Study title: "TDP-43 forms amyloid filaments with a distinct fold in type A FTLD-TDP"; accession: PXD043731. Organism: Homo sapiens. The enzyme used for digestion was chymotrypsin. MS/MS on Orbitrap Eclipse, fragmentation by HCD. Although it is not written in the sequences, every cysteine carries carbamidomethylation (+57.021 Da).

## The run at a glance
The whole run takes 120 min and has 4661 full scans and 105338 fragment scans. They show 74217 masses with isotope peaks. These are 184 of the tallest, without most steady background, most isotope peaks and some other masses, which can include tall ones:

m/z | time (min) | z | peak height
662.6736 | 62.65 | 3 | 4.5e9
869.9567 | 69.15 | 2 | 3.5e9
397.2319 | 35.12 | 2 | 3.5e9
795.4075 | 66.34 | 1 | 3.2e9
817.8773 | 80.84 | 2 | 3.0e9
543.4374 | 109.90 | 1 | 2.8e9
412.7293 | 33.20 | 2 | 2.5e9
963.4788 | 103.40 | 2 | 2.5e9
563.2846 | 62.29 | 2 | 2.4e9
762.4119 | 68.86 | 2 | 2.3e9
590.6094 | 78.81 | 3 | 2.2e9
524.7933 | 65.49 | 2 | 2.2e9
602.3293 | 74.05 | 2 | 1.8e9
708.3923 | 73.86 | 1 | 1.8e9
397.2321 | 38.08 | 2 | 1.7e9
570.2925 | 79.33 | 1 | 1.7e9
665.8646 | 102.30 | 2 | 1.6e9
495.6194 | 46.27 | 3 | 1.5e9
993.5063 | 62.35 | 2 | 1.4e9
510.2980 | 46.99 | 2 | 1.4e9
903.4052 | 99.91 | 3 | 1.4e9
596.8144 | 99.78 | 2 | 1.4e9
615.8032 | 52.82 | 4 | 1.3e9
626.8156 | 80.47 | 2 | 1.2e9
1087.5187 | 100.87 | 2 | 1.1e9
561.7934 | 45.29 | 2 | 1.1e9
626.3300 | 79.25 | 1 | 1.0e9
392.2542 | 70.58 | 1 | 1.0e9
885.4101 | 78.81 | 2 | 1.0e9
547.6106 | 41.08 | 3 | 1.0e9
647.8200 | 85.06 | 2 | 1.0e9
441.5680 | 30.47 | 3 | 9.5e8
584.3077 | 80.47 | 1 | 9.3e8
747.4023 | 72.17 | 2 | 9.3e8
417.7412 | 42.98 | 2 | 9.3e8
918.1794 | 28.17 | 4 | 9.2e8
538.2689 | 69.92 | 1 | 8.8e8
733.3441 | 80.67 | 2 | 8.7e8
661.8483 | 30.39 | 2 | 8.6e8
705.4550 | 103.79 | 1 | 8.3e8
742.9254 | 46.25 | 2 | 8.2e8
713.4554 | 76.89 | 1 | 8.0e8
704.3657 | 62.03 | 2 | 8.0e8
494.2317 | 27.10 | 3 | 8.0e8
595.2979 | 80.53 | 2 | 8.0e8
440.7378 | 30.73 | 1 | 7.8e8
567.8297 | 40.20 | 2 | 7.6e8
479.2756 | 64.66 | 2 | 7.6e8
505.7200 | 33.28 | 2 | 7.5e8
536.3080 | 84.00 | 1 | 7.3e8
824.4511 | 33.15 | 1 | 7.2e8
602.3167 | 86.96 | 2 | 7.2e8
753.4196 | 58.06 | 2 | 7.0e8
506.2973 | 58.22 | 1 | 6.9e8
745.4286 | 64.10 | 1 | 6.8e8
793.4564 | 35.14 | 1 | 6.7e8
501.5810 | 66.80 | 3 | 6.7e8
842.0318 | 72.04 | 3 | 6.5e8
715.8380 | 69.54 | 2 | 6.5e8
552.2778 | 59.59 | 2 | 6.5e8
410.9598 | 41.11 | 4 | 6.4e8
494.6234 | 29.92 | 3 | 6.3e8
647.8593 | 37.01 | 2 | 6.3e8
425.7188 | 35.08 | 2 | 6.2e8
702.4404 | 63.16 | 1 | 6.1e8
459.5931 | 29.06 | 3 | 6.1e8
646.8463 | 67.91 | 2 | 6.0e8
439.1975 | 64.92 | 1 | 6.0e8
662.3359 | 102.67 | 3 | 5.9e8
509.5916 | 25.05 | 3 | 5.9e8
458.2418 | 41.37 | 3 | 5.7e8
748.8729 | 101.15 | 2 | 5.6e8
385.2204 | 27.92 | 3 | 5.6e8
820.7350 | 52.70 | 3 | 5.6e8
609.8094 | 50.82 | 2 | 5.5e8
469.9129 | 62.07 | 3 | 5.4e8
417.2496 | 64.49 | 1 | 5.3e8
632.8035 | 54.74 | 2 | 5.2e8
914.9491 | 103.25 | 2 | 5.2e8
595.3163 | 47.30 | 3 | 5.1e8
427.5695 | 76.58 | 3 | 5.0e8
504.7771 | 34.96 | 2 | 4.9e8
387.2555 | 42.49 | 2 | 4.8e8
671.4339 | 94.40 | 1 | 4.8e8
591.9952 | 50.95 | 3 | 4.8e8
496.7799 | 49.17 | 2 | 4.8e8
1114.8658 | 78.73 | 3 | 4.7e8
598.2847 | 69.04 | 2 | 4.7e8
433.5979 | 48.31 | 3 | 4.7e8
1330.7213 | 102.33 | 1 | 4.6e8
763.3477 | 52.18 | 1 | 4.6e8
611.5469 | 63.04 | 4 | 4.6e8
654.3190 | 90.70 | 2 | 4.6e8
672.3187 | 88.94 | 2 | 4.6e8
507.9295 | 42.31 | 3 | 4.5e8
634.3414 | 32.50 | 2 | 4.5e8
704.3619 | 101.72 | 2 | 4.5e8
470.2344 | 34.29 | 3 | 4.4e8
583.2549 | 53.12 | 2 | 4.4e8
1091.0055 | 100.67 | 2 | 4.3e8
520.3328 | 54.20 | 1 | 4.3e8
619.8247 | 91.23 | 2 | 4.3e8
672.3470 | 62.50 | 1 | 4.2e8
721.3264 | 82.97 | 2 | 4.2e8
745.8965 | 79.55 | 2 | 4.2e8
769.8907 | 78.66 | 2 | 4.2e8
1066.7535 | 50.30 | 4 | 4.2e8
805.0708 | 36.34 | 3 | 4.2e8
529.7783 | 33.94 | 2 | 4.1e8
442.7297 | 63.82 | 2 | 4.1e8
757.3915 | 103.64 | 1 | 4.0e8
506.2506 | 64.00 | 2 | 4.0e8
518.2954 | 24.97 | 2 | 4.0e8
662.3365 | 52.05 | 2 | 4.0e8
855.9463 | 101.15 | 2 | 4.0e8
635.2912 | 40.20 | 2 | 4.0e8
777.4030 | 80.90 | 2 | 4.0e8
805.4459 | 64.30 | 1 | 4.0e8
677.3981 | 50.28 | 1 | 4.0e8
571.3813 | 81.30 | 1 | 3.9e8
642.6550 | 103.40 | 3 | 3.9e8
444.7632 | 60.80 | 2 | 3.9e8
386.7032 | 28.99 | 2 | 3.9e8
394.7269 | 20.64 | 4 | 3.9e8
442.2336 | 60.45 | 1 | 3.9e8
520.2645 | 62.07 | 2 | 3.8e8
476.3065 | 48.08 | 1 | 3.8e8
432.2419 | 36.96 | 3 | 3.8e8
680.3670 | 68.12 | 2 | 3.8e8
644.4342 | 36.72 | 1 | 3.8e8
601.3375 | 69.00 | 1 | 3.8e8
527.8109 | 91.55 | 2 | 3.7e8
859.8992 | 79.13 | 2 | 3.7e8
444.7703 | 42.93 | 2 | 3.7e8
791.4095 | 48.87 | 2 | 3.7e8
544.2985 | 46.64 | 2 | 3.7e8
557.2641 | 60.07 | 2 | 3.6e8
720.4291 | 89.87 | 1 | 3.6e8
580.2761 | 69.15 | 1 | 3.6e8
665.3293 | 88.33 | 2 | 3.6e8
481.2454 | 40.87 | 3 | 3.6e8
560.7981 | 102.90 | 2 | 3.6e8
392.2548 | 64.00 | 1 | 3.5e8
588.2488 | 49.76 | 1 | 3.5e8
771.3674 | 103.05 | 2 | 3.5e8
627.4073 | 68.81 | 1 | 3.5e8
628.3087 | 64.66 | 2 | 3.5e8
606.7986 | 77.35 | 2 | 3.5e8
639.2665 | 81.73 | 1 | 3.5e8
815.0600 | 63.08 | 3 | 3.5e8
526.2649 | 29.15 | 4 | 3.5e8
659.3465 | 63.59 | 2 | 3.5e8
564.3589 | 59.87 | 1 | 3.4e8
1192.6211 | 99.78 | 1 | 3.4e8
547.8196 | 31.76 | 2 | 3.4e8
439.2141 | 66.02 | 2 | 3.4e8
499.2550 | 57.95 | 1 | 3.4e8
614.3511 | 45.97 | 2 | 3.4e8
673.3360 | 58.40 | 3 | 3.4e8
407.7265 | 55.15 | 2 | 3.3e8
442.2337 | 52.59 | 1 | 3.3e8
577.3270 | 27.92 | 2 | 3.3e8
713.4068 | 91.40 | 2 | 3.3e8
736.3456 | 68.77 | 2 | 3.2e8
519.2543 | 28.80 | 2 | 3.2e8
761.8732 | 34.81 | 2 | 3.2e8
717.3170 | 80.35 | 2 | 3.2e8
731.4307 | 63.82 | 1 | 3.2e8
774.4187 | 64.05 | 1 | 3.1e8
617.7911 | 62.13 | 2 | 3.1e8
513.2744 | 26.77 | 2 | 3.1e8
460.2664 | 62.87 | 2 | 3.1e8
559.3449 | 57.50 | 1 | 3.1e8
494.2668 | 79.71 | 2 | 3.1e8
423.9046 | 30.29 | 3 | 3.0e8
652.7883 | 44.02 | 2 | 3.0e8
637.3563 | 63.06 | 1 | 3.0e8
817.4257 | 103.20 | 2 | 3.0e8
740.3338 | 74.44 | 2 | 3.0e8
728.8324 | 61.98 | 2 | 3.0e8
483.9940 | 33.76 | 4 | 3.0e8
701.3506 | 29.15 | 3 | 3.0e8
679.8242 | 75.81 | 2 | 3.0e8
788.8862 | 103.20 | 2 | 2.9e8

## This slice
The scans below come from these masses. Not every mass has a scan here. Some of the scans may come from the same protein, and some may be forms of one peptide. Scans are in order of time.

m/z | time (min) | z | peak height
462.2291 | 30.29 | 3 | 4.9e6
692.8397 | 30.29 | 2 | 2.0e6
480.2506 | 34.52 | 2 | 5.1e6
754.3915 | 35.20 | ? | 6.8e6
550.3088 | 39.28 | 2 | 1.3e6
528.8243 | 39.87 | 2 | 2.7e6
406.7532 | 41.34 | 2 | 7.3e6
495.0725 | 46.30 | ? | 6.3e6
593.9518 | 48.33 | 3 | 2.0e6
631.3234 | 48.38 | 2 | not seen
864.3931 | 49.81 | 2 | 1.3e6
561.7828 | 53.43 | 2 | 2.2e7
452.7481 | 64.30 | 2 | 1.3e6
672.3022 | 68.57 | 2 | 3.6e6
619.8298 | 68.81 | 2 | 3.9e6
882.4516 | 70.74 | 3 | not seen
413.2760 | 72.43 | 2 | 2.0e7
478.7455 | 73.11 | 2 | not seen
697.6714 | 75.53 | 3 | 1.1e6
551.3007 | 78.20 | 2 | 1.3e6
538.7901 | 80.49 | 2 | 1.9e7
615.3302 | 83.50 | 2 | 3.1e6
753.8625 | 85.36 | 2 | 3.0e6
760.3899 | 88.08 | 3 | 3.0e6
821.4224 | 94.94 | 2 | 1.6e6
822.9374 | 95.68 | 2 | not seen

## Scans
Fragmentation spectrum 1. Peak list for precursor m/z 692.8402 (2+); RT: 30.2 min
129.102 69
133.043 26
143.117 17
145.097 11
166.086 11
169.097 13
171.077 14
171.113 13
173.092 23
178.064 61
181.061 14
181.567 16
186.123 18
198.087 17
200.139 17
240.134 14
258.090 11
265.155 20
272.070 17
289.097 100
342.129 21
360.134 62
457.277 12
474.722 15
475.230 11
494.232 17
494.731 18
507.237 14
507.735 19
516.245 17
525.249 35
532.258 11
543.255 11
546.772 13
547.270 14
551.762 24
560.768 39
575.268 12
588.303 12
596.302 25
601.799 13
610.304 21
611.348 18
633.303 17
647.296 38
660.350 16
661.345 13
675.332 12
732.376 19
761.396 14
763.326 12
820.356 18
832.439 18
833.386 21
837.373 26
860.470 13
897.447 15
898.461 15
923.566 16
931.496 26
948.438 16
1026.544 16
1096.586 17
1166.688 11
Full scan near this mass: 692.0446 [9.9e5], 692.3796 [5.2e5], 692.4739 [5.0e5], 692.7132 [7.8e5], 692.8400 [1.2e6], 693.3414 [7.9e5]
Candidate peptides:
- CQAKSGMGKTAVF, probability 99%
From: Spliceosome RNA helicase DDX39B (DDX39B, Q13838) (or a close relative)
Marked peaks: [(289.097, "b2"), (360.134, "b3"), (560.768, "b11++"), (525.249, "b10++"), (133.043, "a1"), (551.762, "b11-H2O++"), (610.304, "b12++"), (342.129, "b3-H2O"), (265.155, "y2"), (820.356, "b8"), (516.245, "b10-H2O++"), (272.070, "b2-NH3"), (1096.586, "y11"), (948.438, "b9"), (474.722, "b9++"), (897.447, "y9"), (547.270, "a5"), (575.268, "b5"), (763.326, "b7"), (166.086, "y1")]

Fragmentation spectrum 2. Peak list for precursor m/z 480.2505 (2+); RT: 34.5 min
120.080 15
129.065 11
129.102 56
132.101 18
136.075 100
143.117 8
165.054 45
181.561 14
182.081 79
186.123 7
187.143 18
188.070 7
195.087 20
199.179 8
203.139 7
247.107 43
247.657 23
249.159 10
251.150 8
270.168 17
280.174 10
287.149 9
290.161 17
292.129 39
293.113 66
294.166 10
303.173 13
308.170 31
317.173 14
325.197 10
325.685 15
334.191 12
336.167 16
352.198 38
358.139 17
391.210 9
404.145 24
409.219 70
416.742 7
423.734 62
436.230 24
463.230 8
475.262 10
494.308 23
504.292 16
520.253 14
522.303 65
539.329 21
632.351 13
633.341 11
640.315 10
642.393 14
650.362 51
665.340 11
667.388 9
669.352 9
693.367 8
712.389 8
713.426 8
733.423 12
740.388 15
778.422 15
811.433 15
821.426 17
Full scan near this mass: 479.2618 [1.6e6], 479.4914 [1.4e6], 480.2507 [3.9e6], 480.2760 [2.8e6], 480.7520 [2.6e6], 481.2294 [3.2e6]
Candidate peptides:
- TLHGLQQY, probability 98%
From: Spliceosome RNA helicase DDX39B (DDX39B, Q13838) (or a close relative)
Marked peaks: [(136.075, "imm Y"), (182.081, "y1"), (409.219, "b4"), (293.113, "y2-NH3"), (522.303, "b5"), (650.362, "b6"), (292.129, "y2-H2O"), (352.198, "b3"), (308.170, "internal LHG"), (436.230, "internal HGLQ"), (494.308, "a5"), (195.087, "internal HG"), (187.143, "a2"), (504.292, "b5-H2O"), (325.685, "b6++"), (778.422, "b7"), (317.173, "b6-NH3++"), (632.351, "b6-H2O"), (334.191, "b3-H2O"), (633.341, "b6-NH3"), (391.210, "b4-H2O"), (251.150, "internal LH")]

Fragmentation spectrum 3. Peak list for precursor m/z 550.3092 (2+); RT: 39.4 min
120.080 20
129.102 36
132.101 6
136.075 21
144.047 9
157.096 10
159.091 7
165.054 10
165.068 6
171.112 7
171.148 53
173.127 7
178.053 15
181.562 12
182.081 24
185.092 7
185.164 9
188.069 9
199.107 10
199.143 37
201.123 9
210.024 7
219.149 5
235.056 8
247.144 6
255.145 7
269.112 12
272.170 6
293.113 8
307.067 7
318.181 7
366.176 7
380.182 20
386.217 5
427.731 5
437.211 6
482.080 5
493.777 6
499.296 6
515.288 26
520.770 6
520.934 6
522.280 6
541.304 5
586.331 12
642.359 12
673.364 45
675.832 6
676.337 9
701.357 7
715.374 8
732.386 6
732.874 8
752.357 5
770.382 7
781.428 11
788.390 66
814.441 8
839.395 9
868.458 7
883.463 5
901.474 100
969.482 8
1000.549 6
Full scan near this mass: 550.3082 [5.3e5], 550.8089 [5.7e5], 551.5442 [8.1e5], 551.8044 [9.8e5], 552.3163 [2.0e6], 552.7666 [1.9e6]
Candidate peptides:
- VVIDSSINPR, probability 99%
From: Acetyl-CoA carboxylase 1 (ACACA, Q13085)
Marked peaks: [(901.474, "y8"), (788.390, "y7"), (171.148, "a2"), (673.364, "y6"), (199.143, "b2"), (586.331, "y5"), (201.123, "internal SI"), (173.127, "internal SI-CO"), (770.382, "y7-H2O"), (255.145, "y2-NH3"), (1000.549, "y9"), (272.170, "y2"), (499.296, "y4"), (386.217, "y3"), (541.304, "prec-H2O++"), (883.463, "y8-H2O")]

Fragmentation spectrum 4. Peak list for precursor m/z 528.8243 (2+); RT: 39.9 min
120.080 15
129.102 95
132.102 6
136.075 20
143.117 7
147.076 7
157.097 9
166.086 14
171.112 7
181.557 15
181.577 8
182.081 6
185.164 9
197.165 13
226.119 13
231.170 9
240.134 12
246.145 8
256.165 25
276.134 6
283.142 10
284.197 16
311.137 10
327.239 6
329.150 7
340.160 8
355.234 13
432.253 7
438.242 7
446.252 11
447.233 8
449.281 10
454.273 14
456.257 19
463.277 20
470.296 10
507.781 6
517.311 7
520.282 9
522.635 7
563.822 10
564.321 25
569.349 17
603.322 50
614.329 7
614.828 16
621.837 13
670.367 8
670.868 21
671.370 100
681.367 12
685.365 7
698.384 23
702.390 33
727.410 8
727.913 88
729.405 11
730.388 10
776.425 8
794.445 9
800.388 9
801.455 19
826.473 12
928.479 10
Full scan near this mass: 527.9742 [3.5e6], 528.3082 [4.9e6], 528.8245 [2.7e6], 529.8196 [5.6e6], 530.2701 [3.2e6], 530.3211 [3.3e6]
Candidate peptides:
- GGNKVIEKVL, probability 99%
From: Acetyl-CoA carboxylase 1 (ACACA, Q13085)
Marked peaks: [(698.384, "b7"), (463.277, "b9++"), (456.257, "b5"), (454.273, "b9-H2O++"), (826.473, "b8"), (470.296, "y4-H2O"), (231.170, "y2"), (340.160, "b4-NH3"), (438.242, "b5-H2O"), (132.102, "y1")]

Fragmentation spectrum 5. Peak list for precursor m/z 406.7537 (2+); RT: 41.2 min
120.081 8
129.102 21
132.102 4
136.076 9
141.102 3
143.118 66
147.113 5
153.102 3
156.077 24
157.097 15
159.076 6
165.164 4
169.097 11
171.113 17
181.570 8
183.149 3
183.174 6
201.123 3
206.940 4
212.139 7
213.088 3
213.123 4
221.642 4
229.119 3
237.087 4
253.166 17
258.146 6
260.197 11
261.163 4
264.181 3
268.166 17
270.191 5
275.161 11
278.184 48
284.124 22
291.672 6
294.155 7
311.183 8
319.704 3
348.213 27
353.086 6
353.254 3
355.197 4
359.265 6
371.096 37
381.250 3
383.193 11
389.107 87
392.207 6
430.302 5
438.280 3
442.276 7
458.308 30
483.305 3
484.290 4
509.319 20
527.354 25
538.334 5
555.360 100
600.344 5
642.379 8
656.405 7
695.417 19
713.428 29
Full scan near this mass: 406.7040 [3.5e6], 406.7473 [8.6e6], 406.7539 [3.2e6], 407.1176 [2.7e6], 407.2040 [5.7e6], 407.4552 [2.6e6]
Candidate peptides:
- VGTPGRIL, probability 98%
From: Spliceosome RNA helicase DDX39B (DDX39B, Q13838) (or a close relative)
Marked peaks: [(555.360, "y5"), (278.184, "y5++"), (458.308, "y4"), (713.428, "y7"), (348.213, "y7-H2O++"), (129.102, "a2"), (695.417, "y7-H2O"), (157.097, "b2"), (311.183, "internal PGR"), (656.405, "y6"), (258.146, "b3"), (538.334, "y5-NH3"), (355.197, "b4"), (132.102, "y1"), (319.704, "y6-H2O++")]

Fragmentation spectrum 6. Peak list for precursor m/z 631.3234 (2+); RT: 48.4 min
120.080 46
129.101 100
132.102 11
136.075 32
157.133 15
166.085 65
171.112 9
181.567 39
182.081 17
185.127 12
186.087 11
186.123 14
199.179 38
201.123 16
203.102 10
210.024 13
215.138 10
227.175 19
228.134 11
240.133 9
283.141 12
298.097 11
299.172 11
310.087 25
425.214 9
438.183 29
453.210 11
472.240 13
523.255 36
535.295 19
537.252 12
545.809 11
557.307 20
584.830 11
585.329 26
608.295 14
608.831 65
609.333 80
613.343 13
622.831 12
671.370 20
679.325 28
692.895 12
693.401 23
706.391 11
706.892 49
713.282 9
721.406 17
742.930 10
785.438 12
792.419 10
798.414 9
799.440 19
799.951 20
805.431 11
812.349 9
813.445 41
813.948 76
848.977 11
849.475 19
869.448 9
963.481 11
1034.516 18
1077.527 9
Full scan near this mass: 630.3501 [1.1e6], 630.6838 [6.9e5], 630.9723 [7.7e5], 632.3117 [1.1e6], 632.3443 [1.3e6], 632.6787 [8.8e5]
Candidate peptides:
- IANNGIAAVKCM, probability 90%
From: Acetyl-CoA carboxylase 1 (ACACA, Q13085) (or a close relative)
Marked peaks: [(438.183, "y3"), (679.325, "y6"), (310.087, "y2"), (157.133, "a2"), (608.295, "y5"), (537.252, "y4"), (185.127, "b2"), (963.481, "y9"), (453.210, "b5-NH3"), (299.172, "b3"), (792.419, "y7"), (425.214, "y8++"), (1077.527, "y10")]

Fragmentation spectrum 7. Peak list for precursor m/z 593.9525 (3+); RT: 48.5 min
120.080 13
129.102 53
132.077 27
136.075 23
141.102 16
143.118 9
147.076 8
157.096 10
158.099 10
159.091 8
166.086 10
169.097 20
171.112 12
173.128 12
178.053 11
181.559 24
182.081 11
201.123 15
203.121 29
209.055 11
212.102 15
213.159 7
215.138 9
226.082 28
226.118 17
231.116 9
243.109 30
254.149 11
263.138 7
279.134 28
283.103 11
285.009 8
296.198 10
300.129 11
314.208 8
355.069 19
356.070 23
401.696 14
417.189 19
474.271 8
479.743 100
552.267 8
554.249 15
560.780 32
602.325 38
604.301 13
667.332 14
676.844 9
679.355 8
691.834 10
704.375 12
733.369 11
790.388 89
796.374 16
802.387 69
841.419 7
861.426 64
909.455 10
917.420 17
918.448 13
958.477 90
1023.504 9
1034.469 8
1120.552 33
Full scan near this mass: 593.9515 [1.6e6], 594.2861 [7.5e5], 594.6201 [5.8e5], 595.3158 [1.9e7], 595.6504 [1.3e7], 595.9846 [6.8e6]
Candidate peptides:
- NQGVSSSPNLELHHNF, probability 99%
From: Neuron navigator 3 (NAV3, Q8IVL0)
Marked peaks: [(1120.552, "y9"), (560.780, "y9++"), (243.109, "b2"), (226.082, "b2-NH3"), (417.189, "y3"), (796.374, "y6"), (554.249, "y4"), (667.332, "y5"), (120.080, "imm F"), (604.301, "y10++"), (704.375, "internal PNLELH"), (283.103, "b3-NH3"), (300.129, "b3"), (909.455, "y7"), (166.086, "y1"), (1023.504, "y8"), (552.267, "y9-NH3++")]

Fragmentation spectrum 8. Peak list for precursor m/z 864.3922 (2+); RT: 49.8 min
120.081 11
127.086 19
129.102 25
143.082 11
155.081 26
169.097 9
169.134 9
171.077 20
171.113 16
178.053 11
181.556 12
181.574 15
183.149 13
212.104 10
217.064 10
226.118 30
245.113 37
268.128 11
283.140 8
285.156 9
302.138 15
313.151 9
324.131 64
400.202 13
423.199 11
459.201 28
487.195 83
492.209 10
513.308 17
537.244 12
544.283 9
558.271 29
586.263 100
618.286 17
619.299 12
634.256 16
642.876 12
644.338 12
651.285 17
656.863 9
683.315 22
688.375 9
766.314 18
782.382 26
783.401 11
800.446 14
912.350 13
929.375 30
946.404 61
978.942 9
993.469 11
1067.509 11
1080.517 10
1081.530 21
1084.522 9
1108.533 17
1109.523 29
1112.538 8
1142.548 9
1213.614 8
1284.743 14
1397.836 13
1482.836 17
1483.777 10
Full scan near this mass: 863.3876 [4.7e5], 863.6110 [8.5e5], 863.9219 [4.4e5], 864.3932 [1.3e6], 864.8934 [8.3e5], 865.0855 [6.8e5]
Candidate peptides:
- ADHYVPVPGGPNNNNY, probability 90%
From: Acetyl-CoA carboxylase 1 (ACACA, Q13085) (or a close relative)
Marked peaks: [(586.263, "b5"), (487.195, "b4"), (324.131, "b3"), (946.404, "y9"), (929.375, "y9-NH3"), (558.271, "a5"), (459.201, "a4"), (782.382, "b7"), (683.315, "b6"), (400.202, "internal HYV"), (537.244, "internal PGGPNN"), (423.199, "internal PGGPN"), (212.104, "internal PGG")]

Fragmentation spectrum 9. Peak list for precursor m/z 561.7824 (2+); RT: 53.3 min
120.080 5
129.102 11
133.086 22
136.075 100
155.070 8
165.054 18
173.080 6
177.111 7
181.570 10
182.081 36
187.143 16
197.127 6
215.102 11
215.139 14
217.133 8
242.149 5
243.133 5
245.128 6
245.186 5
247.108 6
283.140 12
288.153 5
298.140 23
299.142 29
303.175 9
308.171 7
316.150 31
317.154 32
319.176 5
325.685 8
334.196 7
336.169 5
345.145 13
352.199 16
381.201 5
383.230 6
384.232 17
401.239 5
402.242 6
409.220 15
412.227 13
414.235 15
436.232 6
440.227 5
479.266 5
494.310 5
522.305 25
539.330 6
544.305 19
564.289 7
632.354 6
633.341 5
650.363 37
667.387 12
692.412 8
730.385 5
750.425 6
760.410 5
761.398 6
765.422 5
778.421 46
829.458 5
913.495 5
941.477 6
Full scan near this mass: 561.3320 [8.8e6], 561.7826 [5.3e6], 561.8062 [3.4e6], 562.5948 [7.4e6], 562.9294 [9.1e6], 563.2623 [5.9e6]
Compared with scan 2, this peptide measures about 163.06 Da heavier. The peaks in common include that scan's b3, b4, b5, b6, b6++, b7 and y1.
Candidate peptides:
- TLHGLQQYY, probability 99%
From: Spliceosome RNA helicase DDX39B (DDX39B, Q13838) (or a close relative)
Marked peaks: [(136.075, "imm Y"), (778.421, "b7"), (650.363, "b6"), (182.081, "y1"), (522.305, "b5"), (187.143, "a2"), (352.199, "b3"), (409.220, "b4"), (215.139, "b2"), (345.145, "y2"), (325.685, "b6++"), (308.171, "internal LHG"), (436.232, "internal HGLQ"), (750.425, "a7"), (632.354, "b6-H2O"), (761.398, "b7-NH3"), (197.127, "b2-H2O"), (941.477, "b8"), (913.495, "a8"), (242.149, "internal LQ"), (381.201, "b7-NH3++"), (494.310, "a5"), (633.341, "b6-NH3"), (760.410, "b7-H2O")]

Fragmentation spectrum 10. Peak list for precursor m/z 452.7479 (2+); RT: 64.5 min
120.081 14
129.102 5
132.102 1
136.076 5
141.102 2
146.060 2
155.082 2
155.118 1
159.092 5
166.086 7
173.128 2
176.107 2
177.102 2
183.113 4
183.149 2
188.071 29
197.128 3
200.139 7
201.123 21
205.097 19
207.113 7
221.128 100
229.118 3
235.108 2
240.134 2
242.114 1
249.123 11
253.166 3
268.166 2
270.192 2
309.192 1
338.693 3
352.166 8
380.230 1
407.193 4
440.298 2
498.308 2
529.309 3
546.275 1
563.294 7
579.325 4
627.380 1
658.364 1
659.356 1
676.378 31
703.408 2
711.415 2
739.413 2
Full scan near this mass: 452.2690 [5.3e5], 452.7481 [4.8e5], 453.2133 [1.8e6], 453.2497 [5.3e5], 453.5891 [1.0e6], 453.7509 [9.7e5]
Candidate peptides:
- DLIRPGSF, probability 99%
From: Leucine-rich repeat-containing protein 4B (LRRC4B, Q9NT99)
Marked peaks: [(676.378, "y6"), (201.123, "a2"), (120.081, "imm F"), (563.294, "y5"), (166.086, "y1"), (407.193, "y4"), (338.693, "y6++"), (229.118, "b2"), (498.308, "b4"), (711.415, "a7"), (235.108, "y2-H2O"), (739.413, "b7"), (658.364, "y6-H2O"), (659.356, "y6-NH3"), (242.114, "internal PGS")]

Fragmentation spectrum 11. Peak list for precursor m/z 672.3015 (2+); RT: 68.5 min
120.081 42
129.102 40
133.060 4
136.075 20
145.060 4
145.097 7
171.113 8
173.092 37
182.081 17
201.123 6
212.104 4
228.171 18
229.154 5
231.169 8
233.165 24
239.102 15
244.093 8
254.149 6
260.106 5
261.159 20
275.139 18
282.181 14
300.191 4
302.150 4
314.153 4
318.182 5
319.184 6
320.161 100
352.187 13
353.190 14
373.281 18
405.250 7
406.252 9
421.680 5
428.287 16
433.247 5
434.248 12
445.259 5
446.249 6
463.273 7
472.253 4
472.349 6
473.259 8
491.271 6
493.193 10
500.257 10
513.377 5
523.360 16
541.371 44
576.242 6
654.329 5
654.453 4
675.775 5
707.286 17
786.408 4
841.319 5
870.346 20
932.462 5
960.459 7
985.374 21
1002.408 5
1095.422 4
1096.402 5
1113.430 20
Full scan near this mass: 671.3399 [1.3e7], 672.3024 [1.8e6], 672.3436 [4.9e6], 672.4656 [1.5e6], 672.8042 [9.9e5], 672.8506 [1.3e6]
Candidate peptides:
- SGGMKDMYDQVL, probability 99%
From: Acetyl-CoA carboxylase 1 (ACACA, Q13085) (or a close relative)
Marked peaks: [(985.374, "b9"), (1113.430, "b10"), (870.346, "b8"), (136.075, "imm Y"), (707.286, "b7"), (493.193, "b9++"), (231.169, "y2"), (576.242, "b6"), (1096.402, "b10-NH3"), (1095.422, "b10-H2O"), (145.060, "b2")]

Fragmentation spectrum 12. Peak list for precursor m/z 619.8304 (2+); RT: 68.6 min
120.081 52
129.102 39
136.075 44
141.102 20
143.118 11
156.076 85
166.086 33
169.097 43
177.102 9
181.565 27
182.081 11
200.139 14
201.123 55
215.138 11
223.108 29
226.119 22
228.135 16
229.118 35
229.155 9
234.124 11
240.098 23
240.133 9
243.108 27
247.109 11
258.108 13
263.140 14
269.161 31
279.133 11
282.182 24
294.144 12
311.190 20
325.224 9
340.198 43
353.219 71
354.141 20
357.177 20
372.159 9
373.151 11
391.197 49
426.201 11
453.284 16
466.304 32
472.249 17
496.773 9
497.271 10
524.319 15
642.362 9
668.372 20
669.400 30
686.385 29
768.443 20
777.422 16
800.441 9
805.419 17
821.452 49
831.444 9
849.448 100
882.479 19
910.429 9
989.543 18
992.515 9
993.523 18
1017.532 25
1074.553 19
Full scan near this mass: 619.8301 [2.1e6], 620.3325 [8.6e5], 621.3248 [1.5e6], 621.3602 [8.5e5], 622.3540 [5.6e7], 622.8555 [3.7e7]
Candidate peptides:
- VEQNFPAIAIH, probability 99%
From: Spliceosome RNA helicase DDX39B (DDX39B, Q13838) (or a close relative)
Marked peaks: [(156.076, "y1"), (353.219, "internal PAIA"), (201.123, "a2"), (120.081, "imm F"), (340.198, "y3"), (229.118, "b2"), (466.304, "internal PAIAI"), (269.161, "y2"), (282.182, "internal PAI"), (357.177, "b3"), (768.443, "y7"), (311.190, "y6++"), (882.479, "y8"), (993.523, "y9-NH3"), (453.284, "y4"), (524.319, "y5")]

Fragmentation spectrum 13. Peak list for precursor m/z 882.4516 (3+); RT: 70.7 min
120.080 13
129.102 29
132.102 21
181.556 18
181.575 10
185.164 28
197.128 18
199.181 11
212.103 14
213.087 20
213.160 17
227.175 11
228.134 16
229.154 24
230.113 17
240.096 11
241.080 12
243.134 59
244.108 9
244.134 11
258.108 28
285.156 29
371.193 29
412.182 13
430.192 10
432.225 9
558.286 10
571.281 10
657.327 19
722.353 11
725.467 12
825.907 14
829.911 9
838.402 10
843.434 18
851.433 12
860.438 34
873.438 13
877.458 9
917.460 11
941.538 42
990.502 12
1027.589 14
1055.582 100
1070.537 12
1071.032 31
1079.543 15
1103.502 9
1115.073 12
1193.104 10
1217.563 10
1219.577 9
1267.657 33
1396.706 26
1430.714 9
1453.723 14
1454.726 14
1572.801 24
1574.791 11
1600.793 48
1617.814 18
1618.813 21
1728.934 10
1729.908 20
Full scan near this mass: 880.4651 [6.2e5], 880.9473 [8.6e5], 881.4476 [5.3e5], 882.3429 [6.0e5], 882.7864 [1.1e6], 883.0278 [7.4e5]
Candidate peptides:
- VIAARITSENPDEGFKPSSGTVQEL, probability 99%
From: Acetyl-CoA carboxylase 1 (ACACA, Q13085) (or a close relative)
Marked peaks: [(1055.582, "b10"), (243.134, "y2-H2O"), (1600.793, "b15"), (941.538, "b9"), (1267.657, "b12"), (1071.032, "b21-NH3++"), (371.193, "y3-H2O"), (258.108, "internal QE"), (185.164, "a2"), (1396.706, "b13"), (1572.801, "a15"), (132.102, "y1"), (213.087, "internal PD"), (213.160, "b2"), (230.113, "internal QE-CO"), (228.134, "internal VQ"), (1079.543, "b21++"), (1027.589, "a10"), (212.103, "internal NP"), (1454.726, "b14 iso1"), (1453.723, "b14"), (120.080, "imm F"), (725.467, "b7"), (1070.537, "b21-H2O++"), (917.460, "y9"), (240.096, "internal QE-H2O"), (430.192, "internal PSSGT"), (1193.104, "b23++")]

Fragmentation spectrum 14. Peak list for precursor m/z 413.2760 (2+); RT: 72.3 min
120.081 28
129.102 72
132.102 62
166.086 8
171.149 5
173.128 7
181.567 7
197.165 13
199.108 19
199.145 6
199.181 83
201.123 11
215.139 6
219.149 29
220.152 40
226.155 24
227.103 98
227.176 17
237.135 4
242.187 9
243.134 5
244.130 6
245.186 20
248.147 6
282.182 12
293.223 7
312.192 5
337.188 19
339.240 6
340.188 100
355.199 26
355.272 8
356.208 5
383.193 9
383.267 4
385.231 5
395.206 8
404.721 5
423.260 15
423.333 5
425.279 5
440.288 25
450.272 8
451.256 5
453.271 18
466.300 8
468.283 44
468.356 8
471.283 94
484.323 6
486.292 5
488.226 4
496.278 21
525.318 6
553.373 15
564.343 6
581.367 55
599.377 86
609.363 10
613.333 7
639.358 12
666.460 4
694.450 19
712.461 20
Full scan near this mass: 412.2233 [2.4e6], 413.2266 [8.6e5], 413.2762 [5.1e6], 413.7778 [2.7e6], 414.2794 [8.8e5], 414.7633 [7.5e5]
Candidate peptides:
- LLKPELL, probability 75%
- ILKPELL, probability 20%
Leucine and isoleucine cannot be told apart here.
From: Spliceosome RNA helicase DDX39B (DDX39B, Q13838) (or a close relative)
Marked peaks under the best match: [(340.188, "internal PEL"), (471.283, "y4"), (599.377, "y5"), (199.181, "a2"), (132.102, "y1"), (581.367, "b5"), (468.283, "internal LKPE"), (355.199, "internal KPE"), (245.186, "y2"), (712.461, "y6"), (694.450, "b6"), (337.188, "internal KPE-H2O"), (453.271, "y4-H2O"), (227.176, "b2"), (553.373, "a5"), (282.182, "b5-H2O++"), (355.272, "b3"), (564.343, "b5-NH3"), (339.240, "internal LKP"), (666.460, "a6")]

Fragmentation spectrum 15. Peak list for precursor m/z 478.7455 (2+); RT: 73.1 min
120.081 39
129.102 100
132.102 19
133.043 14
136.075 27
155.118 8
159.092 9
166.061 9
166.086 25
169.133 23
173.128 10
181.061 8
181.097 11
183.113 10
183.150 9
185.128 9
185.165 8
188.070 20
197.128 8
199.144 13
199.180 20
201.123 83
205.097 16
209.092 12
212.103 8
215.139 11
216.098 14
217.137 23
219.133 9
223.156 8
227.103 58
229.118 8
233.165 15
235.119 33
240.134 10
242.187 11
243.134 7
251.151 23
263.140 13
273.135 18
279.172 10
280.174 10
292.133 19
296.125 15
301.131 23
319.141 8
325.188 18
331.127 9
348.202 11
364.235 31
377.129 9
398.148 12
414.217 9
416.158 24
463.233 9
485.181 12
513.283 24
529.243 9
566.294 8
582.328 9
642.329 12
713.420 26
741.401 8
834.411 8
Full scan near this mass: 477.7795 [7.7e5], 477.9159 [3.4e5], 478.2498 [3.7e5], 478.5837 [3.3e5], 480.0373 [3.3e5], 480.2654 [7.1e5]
Candidate peptides:
- SQDIPHIF, probability 60%
From: Prolow-density lipoprotein receptor-related protein 1 (LRP1, Q07954), if the peptide is right
Marked peaks: [(120.081, "imm F"), (166.086, "y1"), (513.283, "y4"), (216.098, "b2"), (279.172, "y2"), (331.127, "b3"), (741.401, "y6")]

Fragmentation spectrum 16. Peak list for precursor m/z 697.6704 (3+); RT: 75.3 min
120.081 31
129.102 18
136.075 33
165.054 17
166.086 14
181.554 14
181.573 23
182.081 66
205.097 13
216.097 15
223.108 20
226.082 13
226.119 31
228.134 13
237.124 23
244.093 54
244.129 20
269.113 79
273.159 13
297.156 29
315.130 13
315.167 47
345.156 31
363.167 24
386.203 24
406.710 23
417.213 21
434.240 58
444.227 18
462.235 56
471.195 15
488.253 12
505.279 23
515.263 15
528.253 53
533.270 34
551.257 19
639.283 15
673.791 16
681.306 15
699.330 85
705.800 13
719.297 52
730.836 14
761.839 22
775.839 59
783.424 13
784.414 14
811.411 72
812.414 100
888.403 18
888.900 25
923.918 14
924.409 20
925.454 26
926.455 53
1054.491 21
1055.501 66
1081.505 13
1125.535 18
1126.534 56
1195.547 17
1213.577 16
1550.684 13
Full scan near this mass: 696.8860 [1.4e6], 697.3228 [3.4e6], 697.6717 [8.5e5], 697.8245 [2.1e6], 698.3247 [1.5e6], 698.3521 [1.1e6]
Candidate peptides:
- GFEHPSEVQHECIPQAIL, probability 90%
From: Spliceosome RNA helicase DDX39B (DDX39B, Q13838) (or a close relative)
Marked peaks: [(775.839, "b13++"), (926.455, "y8-NH3"), (719.297, "b12++"), (120.081, "imm F"), (888.900, "b15++ iso1"), (888.403, "b15++"), (639.283, "b11++"), (471.195, "b4"), (923.918, "b16++"), (1550.684, "b13"), (205.097, "b2")]

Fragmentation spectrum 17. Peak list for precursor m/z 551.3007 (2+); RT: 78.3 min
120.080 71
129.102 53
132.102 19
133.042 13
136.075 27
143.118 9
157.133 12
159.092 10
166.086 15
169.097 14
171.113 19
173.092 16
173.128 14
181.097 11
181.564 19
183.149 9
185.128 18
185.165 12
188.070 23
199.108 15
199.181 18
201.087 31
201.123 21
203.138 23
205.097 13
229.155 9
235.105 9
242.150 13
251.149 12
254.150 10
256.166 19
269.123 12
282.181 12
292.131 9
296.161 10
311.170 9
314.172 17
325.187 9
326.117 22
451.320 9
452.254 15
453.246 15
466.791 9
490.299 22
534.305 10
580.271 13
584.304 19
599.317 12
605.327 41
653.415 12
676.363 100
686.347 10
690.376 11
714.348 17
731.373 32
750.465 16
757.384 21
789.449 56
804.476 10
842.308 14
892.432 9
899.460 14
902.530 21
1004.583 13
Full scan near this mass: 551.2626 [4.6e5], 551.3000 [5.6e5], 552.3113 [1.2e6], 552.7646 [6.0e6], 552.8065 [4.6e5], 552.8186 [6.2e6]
Candidate peptides:
- LVEQNFPAIA, probability 60%
From: Spliceosome RNA helicase DDX39B (DDX39B, Q13838) (or a close relative), if the peptide is right
Marked peaks: [(120.080, "imm F"), (731.373, "b6"), (203.138, "y2"), (256.166, "y3-H2O"), (584.304, "b5"), (185.128, "y2-H2O"), (714.348, "b6-NH3"), (452.254, "b4-H2O"), (899.460, "b8"), (185.165, "a2")]

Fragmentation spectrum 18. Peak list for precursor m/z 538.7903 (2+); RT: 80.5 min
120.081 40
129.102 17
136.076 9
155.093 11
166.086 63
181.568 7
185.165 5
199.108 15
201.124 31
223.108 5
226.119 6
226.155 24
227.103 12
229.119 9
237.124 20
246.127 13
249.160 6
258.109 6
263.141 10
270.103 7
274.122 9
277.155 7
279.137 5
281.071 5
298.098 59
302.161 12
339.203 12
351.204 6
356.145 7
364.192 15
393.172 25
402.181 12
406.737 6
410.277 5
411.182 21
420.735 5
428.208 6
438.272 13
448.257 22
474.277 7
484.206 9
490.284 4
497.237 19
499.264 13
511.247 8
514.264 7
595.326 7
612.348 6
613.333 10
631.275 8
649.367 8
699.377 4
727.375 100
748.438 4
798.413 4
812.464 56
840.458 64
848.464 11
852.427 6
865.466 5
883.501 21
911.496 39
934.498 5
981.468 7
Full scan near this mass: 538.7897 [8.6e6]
Candidate peptides:
- DIERVNIAF, probability 99%
From: Spliceosome RNA helicase DDX39B (DDX39B, Q13838)
Marked peaks: [(727.375, "b6"), (840.458, "b7"), (166.086, "y1"), (812.464, "a7"), (120.081, "imm F"), (911.496, "b8"), (201.124, "a2"), (883.501, "a8"), (237.124, "y2"), (497.237, "b4-NH3"), (364.192, "b6++"), (499.264, "internal ERVN"), (848.464, "y7"), (613.333, "b5"), (229.119, "b2"), (595.326, "b5-H2O"), (514.264, "b4"), (420.735, "b7++"), (699.377, "a6")]

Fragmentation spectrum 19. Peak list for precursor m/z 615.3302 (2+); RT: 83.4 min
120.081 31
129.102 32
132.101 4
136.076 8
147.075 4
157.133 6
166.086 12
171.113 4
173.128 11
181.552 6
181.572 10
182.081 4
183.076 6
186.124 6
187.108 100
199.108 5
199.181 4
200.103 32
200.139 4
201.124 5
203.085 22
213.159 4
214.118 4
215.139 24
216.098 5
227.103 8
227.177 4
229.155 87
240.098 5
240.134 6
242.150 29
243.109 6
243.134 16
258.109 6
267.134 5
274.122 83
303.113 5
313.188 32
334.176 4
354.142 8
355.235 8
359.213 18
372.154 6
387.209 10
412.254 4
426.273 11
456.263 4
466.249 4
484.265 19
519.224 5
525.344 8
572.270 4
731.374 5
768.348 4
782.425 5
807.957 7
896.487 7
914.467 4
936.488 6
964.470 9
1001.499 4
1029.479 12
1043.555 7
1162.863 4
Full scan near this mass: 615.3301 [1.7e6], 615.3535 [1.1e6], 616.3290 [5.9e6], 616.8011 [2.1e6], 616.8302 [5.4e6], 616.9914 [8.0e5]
Candidate peptides:
- AQLLVEQNFPA, probability 99%
From: Spliceosome RNA helicase DDX39B (DDX39B, Q13838) (or a close relative)
Marked peaks: [(187.108, "y2"), (313.188, "b3"), (200.103, "b2"), (120.081, "imm F"), (426.273, "b4"), (525.344, "b5"), (354.142, "internal EQN-H2O"), (355.235, "internal QLL"), (896.487, "b8"), (1043.555, "b9"), (183.076, "b2-NH3"), (372.154, "internal EQN"), (519.224, "internal EQNF"), (334.176, "y3")]

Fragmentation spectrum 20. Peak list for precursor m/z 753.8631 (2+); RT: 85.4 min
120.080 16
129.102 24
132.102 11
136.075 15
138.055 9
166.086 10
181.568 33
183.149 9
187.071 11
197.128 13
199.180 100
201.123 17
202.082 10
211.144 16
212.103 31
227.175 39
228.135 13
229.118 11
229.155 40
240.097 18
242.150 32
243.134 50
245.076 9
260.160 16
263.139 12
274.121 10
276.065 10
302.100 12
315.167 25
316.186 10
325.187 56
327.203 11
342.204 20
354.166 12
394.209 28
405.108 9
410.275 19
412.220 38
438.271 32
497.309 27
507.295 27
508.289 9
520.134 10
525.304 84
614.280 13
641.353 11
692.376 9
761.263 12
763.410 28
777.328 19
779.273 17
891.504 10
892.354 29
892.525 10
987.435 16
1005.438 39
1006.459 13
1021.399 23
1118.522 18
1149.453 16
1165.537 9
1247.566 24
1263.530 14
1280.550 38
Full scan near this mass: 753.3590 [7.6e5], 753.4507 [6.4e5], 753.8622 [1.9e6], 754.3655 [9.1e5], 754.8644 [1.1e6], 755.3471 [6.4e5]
Candidate peptides:
- ILDECDKMLEQL, probability 99%
From: Spliceosome RNA helicase DDX39B (DDX39B, Q13838)
Marked peaks: [(199.180, "a2"), (243.134, "y2-NH3"), (1005.438, "b8"), (227.175, "b2"), (1280.550, "y10"), (242.150, "y2-H2O"), (1247.566, "b10"), (342.204, "b3"), (1118.522, "b9"), (260.160, "y2"), (987.435, "b8-H2O"), (1263.530, "y10-NH3"), (132.102, "y1"), (520.134, "internal DECD"), (405.108, "internal DEC")]

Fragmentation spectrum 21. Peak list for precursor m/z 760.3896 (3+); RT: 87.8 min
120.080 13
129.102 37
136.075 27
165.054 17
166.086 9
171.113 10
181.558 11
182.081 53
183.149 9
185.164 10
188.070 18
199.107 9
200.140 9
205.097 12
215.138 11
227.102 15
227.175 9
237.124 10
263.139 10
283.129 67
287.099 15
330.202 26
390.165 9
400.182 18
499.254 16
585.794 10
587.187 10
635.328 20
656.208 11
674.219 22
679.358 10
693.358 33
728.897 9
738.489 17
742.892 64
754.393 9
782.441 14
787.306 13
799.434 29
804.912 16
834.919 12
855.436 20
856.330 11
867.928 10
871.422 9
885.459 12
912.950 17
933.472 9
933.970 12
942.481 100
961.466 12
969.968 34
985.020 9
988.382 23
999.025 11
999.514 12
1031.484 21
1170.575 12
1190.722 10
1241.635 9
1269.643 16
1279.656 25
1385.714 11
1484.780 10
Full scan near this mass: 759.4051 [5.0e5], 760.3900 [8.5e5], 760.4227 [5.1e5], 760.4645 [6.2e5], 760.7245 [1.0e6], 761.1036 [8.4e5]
Candidate peptides:
- KSPEYPEGRDIIVIGNDITY, probability 90%
From: Acetyl-CoA carboxylase 1 (ACACA, Q13085)
Marked peaks: [(942.481, "b17++"), (283.129, "y2"), (742.892, "b13++"), (182.081, "y1"), (693.358, "b12++"), (799.434, "b14++"), (136.075, "imm Y"), (400.182, "internal IGND"), (287.099, "internal GND"), (933.970, "b17-NH3++"), (999.025, "b18++"), (1385.714, "b12"), (1484.780, "b13"), (199.107, "b2-NH3"), (754.393, "prec-H2O+++"), (933.472, "b17-H2O++"), (390.165, "internal PEY")]

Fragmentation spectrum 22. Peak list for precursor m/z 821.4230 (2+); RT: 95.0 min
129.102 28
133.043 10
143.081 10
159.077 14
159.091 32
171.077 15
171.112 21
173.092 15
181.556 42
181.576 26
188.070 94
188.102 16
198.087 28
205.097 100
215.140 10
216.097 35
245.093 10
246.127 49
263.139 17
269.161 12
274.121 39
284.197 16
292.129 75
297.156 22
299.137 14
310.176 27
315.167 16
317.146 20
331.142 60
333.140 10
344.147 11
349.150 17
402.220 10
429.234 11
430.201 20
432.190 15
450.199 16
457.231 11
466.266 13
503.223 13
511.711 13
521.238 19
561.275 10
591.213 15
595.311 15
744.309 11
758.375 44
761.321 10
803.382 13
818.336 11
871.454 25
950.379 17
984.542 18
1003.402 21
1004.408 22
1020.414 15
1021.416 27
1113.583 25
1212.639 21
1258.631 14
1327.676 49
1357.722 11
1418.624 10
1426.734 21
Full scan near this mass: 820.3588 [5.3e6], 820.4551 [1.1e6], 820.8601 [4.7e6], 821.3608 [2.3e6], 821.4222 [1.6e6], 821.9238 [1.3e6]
Candidate peptides:
- NTVDVELIYEGVKY, probability 99%
From: Acetyl-CoA carboxylase 1 (ACACA, Q13085)
Marked peaks: [(1327.676, "y11"), (758.375, "y6"), (216.097, "b2"), (198.087, "b2-H2O"), (310.176, "y2"), (1113.583, "y9"), (871.454, "y7"), (297.156, "b3-H2O"), (1212.639, "y10"), (1426.734, "y12"), (984.542, "y8"), (188.102, "a2"), (315.167, "b3"), (595.311, "y5"), (466.266, "y4"), (344.147, "internal DVE"), (457.231, "internal DVEL")]

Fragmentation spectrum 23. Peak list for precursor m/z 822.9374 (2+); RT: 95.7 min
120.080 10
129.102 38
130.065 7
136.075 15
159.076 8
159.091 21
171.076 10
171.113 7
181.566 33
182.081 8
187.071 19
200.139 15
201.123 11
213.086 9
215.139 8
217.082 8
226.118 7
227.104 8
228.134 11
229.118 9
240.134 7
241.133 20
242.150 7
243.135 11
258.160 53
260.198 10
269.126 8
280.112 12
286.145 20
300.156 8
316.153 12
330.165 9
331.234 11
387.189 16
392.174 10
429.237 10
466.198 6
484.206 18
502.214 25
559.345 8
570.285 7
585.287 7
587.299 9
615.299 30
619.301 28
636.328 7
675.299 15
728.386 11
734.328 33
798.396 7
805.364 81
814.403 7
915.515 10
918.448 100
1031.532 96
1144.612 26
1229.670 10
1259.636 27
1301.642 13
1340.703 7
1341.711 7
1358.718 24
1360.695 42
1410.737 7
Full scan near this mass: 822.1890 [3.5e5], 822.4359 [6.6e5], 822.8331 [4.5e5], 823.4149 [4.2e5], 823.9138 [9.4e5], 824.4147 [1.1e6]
Candidate peptides:
- WVESNLDQIEVAKL with an M+1 precursor, probability 90%
From: Prolow-density lipoprotein receptor-related protein 1 (LRP1, Q07954)
Marked peaks: [(258.160, "a2"), (1358.718, "y12"), (159.091, "imm W"), (331.234, "y3"), (915.515, "y8"), (1229.670, "y11"), (260.198, "y2"), (559.345, "y5"), (1341.711, "y12-H2O iso1"), (1340.703, "y12-H2O")]

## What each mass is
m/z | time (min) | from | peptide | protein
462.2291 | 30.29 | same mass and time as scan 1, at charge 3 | CQAKSGMGKTAVF | DDX39B (or a close relative)
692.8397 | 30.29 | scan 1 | CQAKSGMGKTAVF | DDX39B (or a close relative)
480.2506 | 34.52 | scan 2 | TLHGLQQY | DDX39B (or a close relative)
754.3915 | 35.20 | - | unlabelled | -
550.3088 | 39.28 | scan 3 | VVIDSSINPR | ACACA
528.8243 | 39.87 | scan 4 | GGNKVIEKVL | ACACA
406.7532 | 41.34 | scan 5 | VGTPGRIL | DDX39B (or a close relative)
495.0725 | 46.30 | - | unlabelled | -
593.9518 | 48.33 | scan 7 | NQGVSSSPNLELHHNF | NAV3
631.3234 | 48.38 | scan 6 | IANNGIAAVKCM | ACACA (or a close relative)
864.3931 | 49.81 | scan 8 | ADHYVPVPGGPNNNNY | ACACA (or a close relative)
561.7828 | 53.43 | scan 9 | TLHGLQQYY | DDX39B (or a close relative)
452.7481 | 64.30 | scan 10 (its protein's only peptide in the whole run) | DLIRPGSF | LRRC4B (rests on one peptide)
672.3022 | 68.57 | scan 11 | SGGMKDMYDQVL | ACACA (or a close relative)
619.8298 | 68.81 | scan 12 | VEQNFPAIAIH | DDX39B (or a close relative)
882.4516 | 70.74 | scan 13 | VIAARITSENPDEGFKPSSGTVQEL | ACACA (or a close relative)
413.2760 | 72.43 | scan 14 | LLKPELL (I or L uncertain) | DDX39B (or a close relative)
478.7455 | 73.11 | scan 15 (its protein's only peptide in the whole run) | SQDIPHIF (uncertain) | LRP1, if the peptide is right (rests on one peptide)
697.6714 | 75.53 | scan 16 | GFEHPSEVQHECIPQAIL | DDX39B (or a close relative)
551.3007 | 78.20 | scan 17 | LVEQNFPAIA (uncertain) | DDX39B (or a close relative), if the peptide is right
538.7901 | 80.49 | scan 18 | DIERVNIAF | DDX39B
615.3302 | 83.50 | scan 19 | AQLLVEQNFPA | DDX39B (or a close relative)
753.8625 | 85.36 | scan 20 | ILDECDKMLEQL | DDX39B
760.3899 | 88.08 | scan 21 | KSPEYPEGRDIIVIGNDITY | ACACA
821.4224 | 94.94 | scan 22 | NTVDVELIYEGVKY | ACACA
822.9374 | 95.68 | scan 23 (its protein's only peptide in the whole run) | WVESNLDQIEVAKL with an M+1 precursor | LRP1 (rests on one peptide)

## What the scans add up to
- Scans 1, 2, 5, 9, 12, 14, 16, 18, 19 and 20: 10 peptides of Spliceosome RNA helicase DDX39B (DDX39B, Q13838). These scans cover residues 51-57, 64-81, 87-99, 170-177, 194-205, 258-266, 304-318 and 352-360 of its 428 residues. 8 of the peptides could also come from a close relative. Scan 17 may belong here too.
- Scans 3, 4, 6, 8, 11, 13, 21 and 22: 8 peptides of Acetyl-CoA carboxylase 1 (ACACA, Q13085). These scans cover residues 113-134, 172-187, 505-529, 668-681, 1667-1686, 2050-2061 and 2094-2103 of its 2346 residues. 4 of the peptides could also come from a close relative.